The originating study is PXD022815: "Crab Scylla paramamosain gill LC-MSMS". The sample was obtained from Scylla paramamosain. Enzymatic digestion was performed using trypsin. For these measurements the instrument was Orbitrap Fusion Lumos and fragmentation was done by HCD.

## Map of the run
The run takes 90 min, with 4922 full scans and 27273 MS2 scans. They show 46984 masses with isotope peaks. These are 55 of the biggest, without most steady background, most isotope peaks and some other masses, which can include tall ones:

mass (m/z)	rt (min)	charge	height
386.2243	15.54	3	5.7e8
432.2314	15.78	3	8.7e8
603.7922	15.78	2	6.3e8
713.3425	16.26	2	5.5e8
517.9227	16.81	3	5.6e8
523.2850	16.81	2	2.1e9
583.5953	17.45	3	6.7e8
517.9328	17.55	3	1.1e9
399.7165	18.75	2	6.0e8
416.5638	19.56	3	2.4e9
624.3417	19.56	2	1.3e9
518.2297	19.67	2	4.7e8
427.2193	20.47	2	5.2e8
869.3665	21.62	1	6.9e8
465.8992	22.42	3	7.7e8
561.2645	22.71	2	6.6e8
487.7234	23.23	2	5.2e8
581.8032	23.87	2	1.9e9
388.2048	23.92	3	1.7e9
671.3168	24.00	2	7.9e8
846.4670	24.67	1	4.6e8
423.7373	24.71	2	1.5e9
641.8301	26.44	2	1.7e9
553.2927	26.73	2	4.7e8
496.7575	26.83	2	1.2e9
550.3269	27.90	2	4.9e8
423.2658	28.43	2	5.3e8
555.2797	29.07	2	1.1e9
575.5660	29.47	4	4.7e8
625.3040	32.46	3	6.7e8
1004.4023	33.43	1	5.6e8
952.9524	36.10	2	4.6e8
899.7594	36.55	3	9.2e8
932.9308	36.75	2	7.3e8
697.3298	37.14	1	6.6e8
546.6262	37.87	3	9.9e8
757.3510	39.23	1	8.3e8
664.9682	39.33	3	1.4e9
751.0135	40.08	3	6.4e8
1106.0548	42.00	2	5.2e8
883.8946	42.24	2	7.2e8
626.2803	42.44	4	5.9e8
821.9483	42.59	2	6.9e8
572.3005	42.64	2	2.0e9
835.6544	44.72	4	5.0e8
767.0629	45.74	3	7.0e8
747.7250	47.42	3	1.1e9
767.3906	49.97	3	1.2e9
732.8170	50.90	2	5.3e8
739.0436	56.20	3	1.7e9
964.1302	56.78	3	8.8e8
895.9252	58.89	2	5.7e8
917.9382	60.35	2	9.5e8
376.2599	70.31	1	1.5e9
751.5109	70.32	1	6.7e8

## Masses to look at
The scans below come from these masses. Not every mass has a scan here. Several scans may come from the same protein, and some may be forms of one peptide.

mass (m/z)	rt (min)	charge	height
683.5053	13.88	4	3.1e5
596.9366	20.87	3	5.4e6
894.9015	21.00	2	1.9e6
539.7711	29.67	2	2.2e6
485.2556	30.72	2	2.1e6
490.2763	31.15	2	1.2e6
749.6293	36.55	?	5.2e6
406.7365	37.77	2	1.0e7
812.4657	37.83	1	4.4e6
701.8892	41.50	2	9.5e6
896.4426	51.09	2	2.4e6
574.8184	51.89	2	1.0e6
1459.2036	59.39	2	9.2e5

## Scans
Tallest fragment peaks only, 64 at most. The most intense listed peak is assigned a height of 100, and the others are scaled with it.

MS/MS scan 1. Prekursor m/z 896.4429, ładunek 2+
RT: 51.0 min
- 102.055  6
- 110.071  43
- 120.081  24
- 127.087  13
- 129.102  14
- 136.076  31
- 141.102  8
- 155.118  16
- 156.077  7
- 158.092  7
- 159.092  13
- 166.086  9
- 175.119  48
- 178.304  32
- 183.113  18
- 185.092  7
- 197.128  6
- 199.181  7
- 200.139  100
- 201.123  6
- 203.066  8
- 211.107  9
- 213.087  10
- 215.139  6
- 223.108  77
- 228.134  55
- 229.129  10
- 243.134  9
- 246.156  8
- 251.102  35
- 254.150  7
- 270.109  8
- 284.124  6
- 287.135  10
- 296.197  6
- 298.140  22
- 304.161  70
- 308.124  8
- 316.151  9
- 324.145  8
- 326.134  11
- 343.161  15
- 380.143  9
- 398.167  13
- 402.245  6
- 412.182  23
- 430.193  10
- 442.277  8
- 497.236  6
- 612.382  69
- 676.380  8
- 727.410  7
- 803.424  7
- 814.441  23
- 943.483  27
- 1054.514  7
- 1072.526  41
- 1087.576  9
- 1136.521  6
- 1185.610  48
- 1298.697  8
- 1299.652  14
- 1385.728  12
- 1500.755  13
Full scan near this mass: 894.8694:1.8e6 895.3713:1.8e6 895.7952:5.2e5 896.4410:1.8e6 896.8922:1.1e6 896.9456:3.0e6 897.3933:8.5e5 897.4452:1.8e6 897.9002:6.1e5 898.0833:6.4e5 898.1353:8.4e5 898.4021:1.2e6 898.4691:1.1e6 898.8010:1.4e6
Ranking:
1. NIDSIIEESDGIM[+15.9949]IAR - 0.90
Assignments: 175.119 [y1 +R]; 246.156 [y2 +A]; 676.380 [y6]; 1136.521 [y10]; 228.134 [b2 +NI]; 343.161 [b3 +D]; 430.193 [b4 +S]; 158.092 [y1-NH3]; 229.129 [y2-NH3]; 442.277 [y4-CH4SO]; 612.382 [y6-CH4SO]; 727.410 [y7-CH4SO]; 814.441 [y8-CH4SO]; 943.483 [y9-CH4SO]; 1072.526 [y10-CH4SO]; 1185.610 [y11-CH4SO]; 1298.697 [y12-CH4SO]; 1385.728 [y13-CH4SO]; 1500.755 [y14-CH4SO]; 211.107 [b2-NH3]; 326.134 [b3-NH3]; 412.182 [b4-H2O]; 200.139 [a2]; 298.140 [int. IDS-H2O]; 316.151 [int. IDS]; 102.055 [imm E]

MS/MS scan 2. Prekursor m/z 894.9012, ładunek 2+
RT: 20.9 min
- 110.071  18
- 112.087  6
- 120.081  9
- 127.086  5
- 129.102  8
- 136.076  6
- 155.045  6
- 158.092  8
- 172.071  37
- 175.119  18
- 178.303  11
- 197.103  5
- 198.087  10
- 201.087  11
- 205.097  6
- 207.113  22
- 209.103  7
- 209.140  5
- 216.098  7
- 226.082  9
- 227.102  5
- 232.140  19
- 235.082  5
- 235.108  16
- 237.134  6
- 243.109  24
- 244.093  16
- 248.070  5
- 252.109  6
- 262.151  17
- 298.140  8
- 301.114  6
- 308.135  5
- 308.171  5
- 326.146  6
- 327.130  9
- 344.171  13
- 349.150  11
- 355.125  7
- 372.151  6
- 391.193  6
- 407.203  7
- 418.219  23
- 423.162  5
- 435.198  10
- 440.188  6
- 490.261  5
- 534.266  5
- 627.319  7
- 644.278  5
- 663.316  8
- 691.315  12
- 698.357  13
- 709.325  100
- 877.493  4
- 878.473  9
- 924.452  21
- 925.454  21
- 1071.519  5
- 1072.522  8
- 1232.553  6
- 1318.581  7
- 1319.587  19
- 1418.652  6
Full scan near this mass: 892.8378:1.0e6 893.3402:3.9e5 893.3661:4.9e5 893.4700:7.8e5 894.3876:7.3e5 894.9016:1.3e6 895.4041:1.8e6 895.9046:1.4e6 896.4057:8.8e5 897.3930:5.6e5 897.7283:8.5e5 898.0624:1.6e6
Ranking:
1. GNAEVSC[+57.0215]FPEAHVESR - 0.99
Assignments: 175.119 [y1 +R]; 262.151 [y2 +S]; 391.193 [y3 +E]; 490.261 [y4 +V]; 627.319 [y5 +H]; 698.357 [y6 +A]; 924.452 [y8 +PE]; 1071.519 [y9 +F]; 1318.581 [y11 +SC[+57.0215]]; 709.325 [y12^2+ +V]; 172.071 [b2 +GN]; 243.109 [b3 +A]; 372.151 [b4 +E]; 158.092 [y1-NH3]; 155.045 [b2-NH3]; 226.082 [b3-NH3]; 355.125 [b4-NH3]; 201.087 [int. AE]; 209.103 [int. AH]; 209.140 [int. HV-CO]; 227.102 [int. PE]; 237.134 [int. HV]; 248.070 [int. SC[+57.0215]]; 298.140 [int. PEA]; 308.171 [int. AHV]; 435.198 [int. PEAH]; 534.266 [int. PEAHV]; 110.071 [imm H]; 112.087 [imm R-NH3]; 120.081 [imm F]; 925.454 [y8 13C]

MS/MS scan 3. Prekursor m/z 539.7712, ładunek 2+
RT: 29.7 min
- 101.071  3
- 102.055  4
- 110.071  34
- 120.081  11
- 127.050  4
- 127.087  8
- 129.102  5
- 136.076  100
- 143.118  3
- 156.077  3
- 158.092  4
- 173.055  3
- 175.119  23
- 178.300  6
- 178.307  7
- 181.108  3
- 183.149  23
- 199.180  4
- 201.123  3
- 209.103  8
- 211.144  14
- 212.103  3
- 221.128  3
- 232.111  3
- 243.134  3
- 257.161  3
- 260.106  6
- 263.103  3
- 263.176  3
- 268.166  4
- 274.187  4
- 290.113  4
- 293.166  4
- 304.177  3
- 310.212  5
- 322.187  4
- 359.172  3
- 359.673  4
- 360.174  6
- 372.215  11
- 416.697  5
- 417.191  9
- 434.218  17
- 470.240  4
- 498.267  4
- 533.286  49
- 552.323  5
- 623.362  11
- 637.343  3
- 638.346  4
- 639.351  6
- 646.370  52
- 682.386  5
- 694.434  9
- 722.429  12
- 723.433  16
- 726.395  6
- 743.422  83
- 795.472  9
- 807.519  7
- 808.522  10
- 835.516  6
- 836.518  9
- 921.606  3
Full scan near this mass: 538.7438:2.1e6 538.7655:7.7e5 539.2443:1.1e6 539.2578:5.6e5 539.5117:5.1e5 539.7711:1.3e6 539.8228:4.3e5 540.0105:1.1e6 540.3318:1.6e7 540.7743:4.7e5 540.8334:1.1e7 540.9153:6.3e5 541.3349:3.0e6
Ranking:
1. GDYPLVC[+57.0215]VR - 0.99
Assignments: 175.119 [y1 +R]; 274.187 [y2 +V]; 434.218 [y3 +C[+57.0215]]; 533.286 [y4 +V]; 646.370 [y5 +L]; 743.422 [y6 +P]; 372.215 [y6^2+]; 173.055 [b2 +GD]; 158.092 [y1-NH3]; 257.161 [y2-NH3]; 417.191 [y3-NH3]; 726.395 [y6-NH3]; 183.149 [int. PL-CO]; 211.144 [int. PL]; 232.111 [int. VC[+57.0215]-CO]; 260.106 [int. VC[+57.0215]]; 310.212 [int. PLV]; 359.172 [int. VC[+57.0215]V]; 470.240 [int. PLVC[+57.0215]]; 136.076 [imm Y]

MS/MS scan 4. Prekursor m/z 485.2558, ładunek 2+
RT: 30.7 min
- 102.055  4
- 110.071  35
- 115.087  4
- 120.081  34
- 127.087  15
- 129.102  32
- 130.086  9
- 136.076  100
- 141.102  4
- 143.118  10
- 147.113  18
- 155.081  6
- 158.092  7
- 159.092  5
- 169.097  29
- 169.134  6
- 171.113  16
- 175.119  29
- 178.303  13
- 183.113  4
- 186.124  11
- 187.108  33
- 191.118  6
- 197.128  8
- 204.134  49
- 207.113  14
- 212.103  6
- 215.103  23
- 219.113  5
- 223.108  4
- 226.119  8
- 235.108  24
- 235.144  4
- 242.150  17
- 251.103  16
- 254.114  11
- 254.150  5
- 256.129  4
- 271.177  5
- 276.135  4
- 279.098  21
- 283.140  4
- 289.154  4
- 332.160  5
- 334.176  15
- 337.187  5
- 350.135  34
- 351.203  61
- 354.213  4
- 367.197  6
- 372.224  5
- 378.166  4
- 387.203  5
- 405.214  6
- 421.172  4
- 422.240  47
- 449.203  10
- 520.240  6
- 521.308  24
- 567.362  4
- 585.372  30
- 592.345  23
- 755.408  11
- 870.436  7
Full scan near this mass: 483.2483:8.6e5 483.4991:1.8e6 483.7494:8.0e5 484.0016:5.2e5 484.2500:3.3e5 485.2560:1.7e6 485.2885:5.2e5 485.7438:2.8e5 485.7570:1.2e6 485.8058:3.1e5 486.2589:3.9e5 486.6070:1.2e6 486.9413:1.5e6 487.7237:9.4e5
Ranking:
1. VDYAVAFGK - 0.99
Assignments: 147.113 [y1 +K]; 204.134 [y2 +G]; 351.203 [y3 +F]; 422.240 [y4 +A]; 521.308 [y5 +V]; 592.345 [y6 +A]; 755.408 [y7 +Y]; 870.436 [y8 +D]; 215.103 [b2 +VD]; 378.166 [b3 +Y]; 449.203 [b4 +A]; 129.102 [y1-H2O]; 130.086 [y1-NH3]; 186.124 [y2-H2O]; 334.176 [y3-NH3]; 405.214 [y4-NH3]; 187.108 [a2]; 143.118 [int. AV-CO]; 171.113 [int. AV]; 191.118 [int. AF-CO]; 207.113 [int. YA-CO]; 219.113 [int. AF]; 235.108 [int. YA]; 242.150 [int. AVA]; 251.103 [int. DY-CO]; 276.135 [int. AFG]; 279.098 [int. DY]; 350.135 [int. DYA]; 120.081 [imm F]; 136.076 [imm Y]

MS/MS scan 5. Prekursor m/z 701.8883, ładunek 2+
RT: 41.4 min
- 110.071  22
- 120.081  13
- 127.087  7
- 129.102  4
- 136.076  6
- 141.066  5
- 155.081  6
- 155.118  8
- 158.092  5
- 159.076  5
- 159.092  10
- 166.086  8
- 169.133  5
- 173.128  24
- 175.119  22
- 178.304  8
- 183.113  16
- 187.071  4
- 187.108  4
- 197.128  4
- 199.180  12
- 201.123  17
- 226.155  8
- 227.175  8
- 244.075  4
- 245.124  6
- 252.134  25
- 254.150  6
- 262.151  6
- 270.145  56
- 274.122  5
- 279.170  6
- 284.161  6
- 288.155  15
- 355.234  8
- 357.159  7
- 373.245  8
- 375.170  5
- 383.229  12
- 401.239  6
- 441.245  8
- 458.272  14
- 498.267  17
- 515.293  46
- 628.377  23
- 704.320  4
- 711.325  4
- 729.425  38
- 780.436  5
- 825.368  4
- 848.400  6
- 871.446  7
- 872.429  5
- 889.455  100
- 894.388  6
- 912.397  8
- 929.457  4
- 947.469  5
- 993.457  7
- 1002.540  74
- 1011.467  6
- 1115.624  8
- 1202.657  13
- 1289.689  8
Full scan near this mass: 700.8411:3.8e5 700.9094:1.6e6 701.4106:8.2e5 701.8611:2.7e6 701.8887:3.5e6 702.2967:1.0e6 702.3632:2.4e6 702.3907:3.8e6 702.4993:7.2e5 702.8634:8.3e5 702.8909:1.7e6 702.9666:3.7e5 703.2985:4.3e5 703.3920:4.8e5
Ranking:
1. LSSIIC[+57.0215]TIGPVSR - 0.99
Assignments: 175.119 [y1 +R]; 262.151 [y2 +S]; 458.272 [y4 +PV]; 515.293 [y5 +G]; 628.377 [y6 +I]; 729.425 [y7 +T]; 889.455 [y8 +C[+57.0215]]; 1002.540 [y9 +I]; 1115.624 [y10 +I]; 1202.657 [y11 +S]; 1289.689 [y12 +S]; 201.123 [b2 +LS]; 288.155 [b3 +S]; 401.239 [b4 +I]; 158.092 [y1-NH3]; 245.124 [y2-NH3]; 441.245 [y4-NH3]; 498.267 [y5-NH3]; 871.446 [y8-H2O]; 872.429 [y8-NH3]; 183.113 [b2-H2O]; 270.145 [b3-H2O]; 383.229 [b4-H2O]; 173.128 [a2]; 373.245 [a4]; 127.087 [int. GP-CO]; 155.081 [int. GP]; 169.133 [int. PV-CO]; 187.108 [int. VS]; 197.128 [int. PV]; 199.180 [int. II-CO]; 227.175 [int. II]; 254.150 [int. GPV]; 274.122 [int. IC[+57.0215]]; 284.161 [int. PVS]; 357.159 [int. IC[+57.0215]T-H2O]; 375.170 [int. IC[+57.0215]T]

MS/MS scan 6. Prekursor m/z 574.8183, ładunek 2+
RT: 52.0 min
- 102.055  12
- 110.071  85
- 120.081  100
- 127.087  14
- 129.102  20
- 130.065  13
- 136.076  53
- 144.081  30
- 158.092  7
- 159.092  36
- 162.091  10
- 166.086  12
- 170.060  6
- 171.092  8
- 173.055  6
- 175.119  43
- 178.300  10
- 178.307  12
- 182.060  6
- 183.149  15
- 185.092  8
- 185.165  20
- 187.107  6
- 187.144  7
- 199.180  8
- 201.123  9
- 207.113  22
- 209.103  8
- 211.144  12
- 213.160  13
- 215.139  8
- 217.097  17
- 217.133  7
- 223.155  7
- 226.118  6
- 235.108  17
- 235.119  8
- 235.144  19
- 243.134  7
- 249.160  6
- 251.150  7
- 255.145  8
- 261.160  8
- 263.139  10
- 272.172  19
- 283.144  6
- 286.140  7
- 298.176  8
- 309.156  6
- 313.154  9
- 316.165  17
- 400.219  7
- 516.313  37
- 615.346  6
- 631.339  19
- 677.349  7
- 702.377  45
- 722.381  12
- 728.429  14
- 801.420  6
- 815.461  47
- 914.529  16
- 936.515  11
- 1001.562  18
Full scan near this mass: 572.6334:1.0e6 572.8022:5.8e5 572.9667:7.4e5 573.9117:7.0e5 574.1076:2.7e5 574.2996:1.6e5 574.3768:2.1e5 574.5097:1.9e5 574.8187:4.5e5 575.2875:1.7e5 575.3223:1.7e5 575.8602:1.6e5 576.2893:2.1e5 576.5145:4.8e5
Ranking:
1. FSVLADVLER - 0.99
Assignments: 175.119 [y1 +R]; 516.313 [y4 +VLE]; 631.339 [y5 +D]; 702.377 [y6 +A]; 815.461 [y7 +L]; 914.529 [y8 +V]; 1001.562 [y9 +S]; 235.108 [b2 +FS]; 158.092 [y1-NH3]; 400.219 [y3-NH3]; 217.097 [b2-H2O]; 316.165 [b3-H2O]; 207.113 [a2]; 286.140 [int. ADV]; 102.055 [imm E]; 120.081 [imm F]

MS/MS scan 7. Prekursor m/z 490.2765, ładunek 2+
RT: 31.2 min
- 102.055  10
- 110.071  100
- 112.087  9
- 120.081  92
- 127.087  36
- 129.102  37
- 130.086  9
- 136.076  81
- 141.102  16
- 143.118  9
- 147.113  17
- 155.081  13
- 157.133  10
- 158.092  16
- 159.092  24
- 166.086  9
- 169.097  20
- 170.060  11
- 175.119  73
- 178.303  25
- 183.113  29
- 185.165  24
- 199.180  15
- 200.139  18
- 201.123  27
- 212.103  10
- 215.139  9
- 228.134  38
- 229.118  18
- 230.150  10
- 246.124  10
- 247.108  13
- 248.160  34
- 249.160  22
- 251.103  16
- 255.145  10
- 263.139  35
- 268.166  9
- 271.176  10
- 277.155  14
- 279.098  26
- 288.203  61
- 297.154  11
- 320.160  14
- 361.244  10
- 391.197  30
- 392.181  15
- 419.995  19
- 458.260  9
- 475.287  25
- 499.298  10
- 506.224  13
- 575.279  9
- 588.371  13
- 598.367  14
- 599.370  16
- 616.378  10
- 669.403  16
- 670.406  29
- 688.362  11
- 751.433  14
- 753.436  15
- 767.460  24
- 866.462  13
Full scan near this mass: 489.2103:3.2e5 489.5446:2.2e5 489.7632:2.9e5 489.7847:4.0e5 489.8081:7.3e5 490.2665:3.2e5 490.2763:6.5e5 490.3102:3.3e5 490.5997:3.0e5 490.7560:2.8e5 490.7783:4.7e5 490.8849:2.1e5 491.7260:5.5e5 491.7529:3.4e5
Ranking:
1. LDYINITK - 0.99
Assignments: 147.113 [y1 +K]; 248.160 [y2 +T]; 361.244 [y3 +I]; 475.287 [y4 +N]; 588.371 [y5 +I]; 751.433 [y6 +Y]; 866.462 [y7 +D]; 229.118 [b2 +LD]; 392.181 [b3 +Y]; 129.102 [y1-H2O]; 130.086 [y1-NH3]; 230.150 [y2-H2O]; 458.260 [y4-NH3]; 201.123 [a2]; 391.197 [int. YIN]; 506.224 [int. DYIN]; 136.076 [imm Y]

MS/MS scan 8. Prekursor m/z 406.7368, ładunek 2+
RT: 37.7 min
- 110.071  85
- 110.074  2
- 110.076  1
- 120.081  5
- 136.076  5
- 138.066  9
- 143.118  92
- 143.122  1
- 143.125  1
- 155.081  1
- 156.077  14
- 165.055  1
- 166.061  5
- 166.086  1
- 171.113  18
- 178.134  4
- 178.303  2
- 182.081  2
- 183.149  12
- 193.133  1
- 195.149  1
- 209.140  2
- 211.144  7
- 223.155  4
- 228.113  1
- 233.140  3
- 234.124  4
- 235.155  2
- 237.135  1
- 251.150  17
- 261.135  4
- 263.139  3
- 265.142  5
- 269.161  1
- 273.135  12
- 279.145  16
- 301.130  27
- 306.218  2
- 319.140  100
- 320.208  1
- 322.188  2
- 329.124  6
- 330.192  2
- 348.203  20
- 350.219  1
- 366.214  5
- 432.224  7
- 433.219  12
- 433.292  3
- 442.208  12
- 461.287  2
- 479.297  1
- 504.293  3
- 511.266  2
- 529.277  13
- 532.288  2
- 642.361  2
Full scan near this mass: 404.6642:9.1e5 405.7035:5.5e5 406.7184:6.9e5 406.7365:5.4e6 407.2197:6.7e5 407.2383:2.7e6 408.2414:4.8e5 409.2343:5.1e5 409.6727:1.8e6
Ranking:
1. GIIPIHY - 0.98
Assignments: 182.081 [y1 +Y]; 319.140 [y2 +H]; 432.224 [y3 +I]; 529.277 [y4 +P]; 265.142 [y4^2+]; 642.361 [y5 +I]; 171.113 [b2 +GI]; 301.130 [y2-H2O]; 511.266 [y4-H2O]; 143.118 [a2]; 183.149 [int. IP-CO]; 211.144 [int. IP]; 223.155 [int. IH-CO]; 251.150 [int. IH]; 348.203 [int. PIH]; 461.287 [int. IPIH]; 110.071 [imm H]; 136.076 [imm Y]

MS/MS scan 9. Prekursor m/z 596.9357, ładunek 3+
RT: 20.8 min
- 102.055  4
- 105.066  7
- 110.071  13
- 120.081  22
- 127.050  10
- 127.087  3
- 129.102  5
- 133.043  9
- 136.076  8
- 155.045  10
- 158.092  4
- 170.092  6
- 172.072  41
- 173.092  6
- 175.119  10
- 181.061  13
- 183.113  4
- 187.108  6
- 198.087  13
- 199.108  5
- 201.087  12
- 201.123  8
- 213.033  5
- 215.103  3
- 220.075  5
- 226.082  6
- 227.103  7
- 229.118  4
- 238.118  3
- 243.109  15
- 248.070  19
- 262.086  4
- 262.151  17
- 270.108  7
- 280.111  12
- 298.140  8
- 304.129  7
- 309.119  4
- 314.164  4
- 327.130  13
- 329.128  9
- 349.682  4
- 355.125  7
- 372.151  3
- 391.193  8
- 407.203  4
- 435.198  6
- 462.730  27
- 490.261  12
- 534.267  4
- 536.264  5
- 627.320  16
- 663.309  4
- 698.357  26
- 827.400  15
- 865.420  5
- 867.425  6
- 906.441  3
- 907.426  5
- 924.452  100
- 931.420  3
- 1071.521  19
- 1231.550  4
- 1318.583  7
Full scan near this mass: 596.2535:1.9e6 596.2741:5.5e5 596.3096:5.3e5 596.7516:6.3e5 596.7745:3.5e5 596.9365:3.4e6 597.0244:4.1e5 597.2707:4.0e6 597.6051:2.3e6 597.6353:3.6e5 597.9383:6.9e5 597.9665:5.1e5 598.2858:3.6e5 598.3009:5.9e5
Same neutral mass as scan 2, in a different charge state and at about the same time. Recurring here: scan 2's y2, y3, y4, y5, y6, y8, y9 and y11.
Ranking:
1. GNAEVSC[+57.0215]FPEAHVESR - 0.99
Assignments: 175.119 [y1 +R]; 262.151 [y2 +S]; 391.193 [y3 +E]; 490.261 [y4 +V]; 627.320 [y5 +H]; 314.164 [y5^2+]; 698.357 [y6 +A]; 349.682 [y6^2+]; 827.400 [y7 +E]; 924.452 [y8 +P]; 462.730 [y8^2+]; 1071.521 [y9 +F]; 536.264 [y9^2+]; 1231.550 [y10 +C[+57.0215]]; 1318.583 [y11 +S]; 172.072 [b2 +GN]; 243.109 [b3 +A]; 372.151 [b4 +E]; 158.092 [y1-NH3]; 906.441 [y8-H2O]; 907.426 [y8-NH3]; 155.045 [b2-NH3]; 226.082 [b3-NH3]; 355.125 [b4-NH3]; 173.092 [int. AE-CO]; 187.108 [int. VS]; 199.108 [int. PE-CO]; 201.087 [int. AE]; 201.123 [int. EV-CO]; 220.075 [int. SC[+57.0215]-CO]; 227.103 [int. PE]; 229.118 [int. EV]; 248.070 [int. SC[+57.0215]]; 298.140 [int. PEA]; 435.198 [int. PEAH]; 534.267 [int. PEAHV]; 663.309 [int. PEAHVE]; 102.055 [imm E]; 110.071 [imm H]; 120.081 [imm F]; 133.043 [imm C(cam)]

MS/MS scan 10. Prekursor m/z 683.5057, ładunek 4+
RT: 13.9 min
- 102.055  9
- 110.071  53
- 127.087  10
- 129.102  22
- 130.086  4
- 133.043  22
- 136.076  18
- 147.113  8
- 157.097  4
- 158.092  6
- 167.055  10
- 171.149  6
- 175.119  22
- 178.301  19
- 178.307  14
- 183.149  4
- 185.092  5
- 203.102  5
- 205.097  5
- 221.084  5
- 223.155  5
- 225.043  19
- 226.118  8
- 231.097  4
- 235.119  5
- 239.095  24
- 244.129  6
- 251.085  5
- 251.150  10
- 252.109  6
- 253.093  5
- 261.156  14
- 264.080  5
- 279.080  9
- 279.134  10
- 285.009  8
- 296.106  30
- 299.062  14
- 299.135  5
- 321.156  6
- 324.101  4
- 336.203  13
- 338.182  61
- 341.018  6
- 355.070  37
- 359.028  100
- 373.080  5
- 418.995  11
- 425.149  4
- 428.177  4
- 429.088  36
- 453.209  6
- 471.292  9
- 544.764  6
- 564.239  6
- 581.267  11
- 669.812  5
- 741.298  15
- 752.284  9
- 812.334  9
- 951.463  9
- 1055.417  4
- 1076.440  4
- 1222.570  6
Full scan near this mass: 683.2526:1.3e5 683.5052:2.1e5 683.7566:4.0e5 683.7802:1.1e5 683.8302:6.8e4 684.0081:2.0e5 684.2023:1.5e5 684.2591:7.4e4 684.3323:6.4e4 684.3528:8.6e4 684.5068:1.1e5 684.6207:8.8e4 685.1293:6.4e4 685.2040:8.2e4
Ranking:
1. C[+57.0215]YTEC[+57.0215]TEHNHC[+57.0215]PSNEAC[+57.0215]QDYR - 0.90
Assignments: 175.119 [y1 +R]; 338.182 [y2 +Y]; 453.209 [y3 +D]; 581.267 [y4 +Q]; 741.298 [y5 +C[+57.0215]]; 812.334 [y6 +A]; 1055.417 [y8 +NE]; 324.101 [b2 +C[+57.0215]Y]; 425.149 [b3 +T]; 158.092 [y1-NH3]; 321.156 [y2-NH3]; 564.239 [y4-NH3]; 133.043 [a1]; 296.106 [a2]; 299.135 [int. PSN]; 428.177 [int. PSNE]; 102.055 [imm E]; 110.071 [imm H]; 136.076 [imm Y]

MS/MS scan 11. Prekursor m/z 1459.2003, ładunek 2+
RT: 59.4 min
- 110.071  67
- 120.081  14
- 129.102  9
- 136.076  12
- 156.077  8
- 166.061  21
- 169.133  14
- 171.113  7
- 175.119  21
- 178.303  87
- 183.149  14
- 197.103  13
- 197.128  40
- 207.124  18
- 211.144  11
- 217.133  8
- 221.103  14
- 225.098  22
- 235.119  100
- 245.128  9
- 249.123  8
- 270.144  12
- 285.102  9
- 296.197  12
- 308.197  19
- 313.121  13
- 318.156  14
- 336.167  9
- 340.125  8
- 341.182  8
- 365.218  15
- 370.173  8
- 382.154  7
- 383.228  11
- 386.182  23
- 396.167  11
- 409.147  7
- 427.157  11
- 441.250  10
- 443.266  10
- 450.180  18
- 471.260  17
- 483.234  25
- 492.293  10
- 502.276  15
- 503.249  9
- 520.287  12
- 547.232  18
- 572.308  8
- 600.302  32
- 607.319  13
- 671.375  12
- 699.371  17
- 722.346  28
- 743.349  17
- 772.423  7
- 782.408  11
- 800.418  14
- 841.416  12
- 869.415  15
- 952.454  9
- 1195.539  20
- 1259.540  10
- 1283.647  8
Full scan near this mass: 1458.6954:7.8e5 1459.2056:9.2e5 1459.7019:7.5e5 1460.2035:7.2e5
Ranking: no reliable match

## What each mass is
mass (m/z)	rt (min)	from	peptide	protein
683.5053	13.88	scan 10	C[+57.0215]YTEC[+57.0215]TEHNHC[+57.0215]PSNEAC[+57.0215]QDYR	EGF-like domain-containing protein (A0AAW0TFC3)
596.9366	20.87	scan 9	GNAEVSC[+57.0215]FPEAHVESR	EGF-like domain-containing protein (A0AAW0TFC3)
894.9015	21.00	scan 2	GNAEVSC[+57.0215]FPEAHVESR	EGF-like domain-containing protein (A0AAW0TFC3)
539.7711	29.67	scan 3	GDYPLVC[+57.0215]VR	Pyruvate kinase (A0AAW0SXD5)
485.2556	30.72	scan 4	VDYAVAFGK	Pyruvate kinase (A0AAW0SXD5)
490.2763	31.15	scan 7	LDYINITK	Pyruvate kinase (A0AAW0SXD5)
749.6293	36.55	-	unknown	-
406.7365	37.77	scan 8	GIIPIHY	Pyruvate kinase (A0AAW0SXD5)
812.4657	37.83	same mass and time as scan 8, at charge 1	GIIPIHY	Pyruvate kinase (A0AAW0SXD5)
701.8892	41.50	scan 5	LSSIIC[+57.0215]TIGPVSR	Pyruvate kinase (A0AAW0SXD5)
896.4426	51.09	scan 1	NIDSIIEESDGIM[+15.9949]IAR	Pyruvate kinase (A0AAW0SXD5)
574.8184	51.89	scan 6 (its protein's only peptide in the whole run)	FSVLADVLER	FAS1 domain-containing protein (A0AAW0U9L5) (rests on one peptide)
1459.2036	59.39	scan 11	unknown	-

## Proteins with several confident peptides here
- Scans 1, 3, 4, 5, 7 and 8: 6 peptides of Pyruvate kinase (O3P69_019659, A0AAW0SXD5). These scans cover residues 38-50, 153-160, 273-288, 352-360, 452-458 and 474-482 of its 515 residues.
- Scans 2, 9 and 10: 2 peptides of EGF-like domain-containing protein (O3P69_012250, A0AAW0TFC3). These scans cover residues 61-76 and 281-301 of its 472 residues.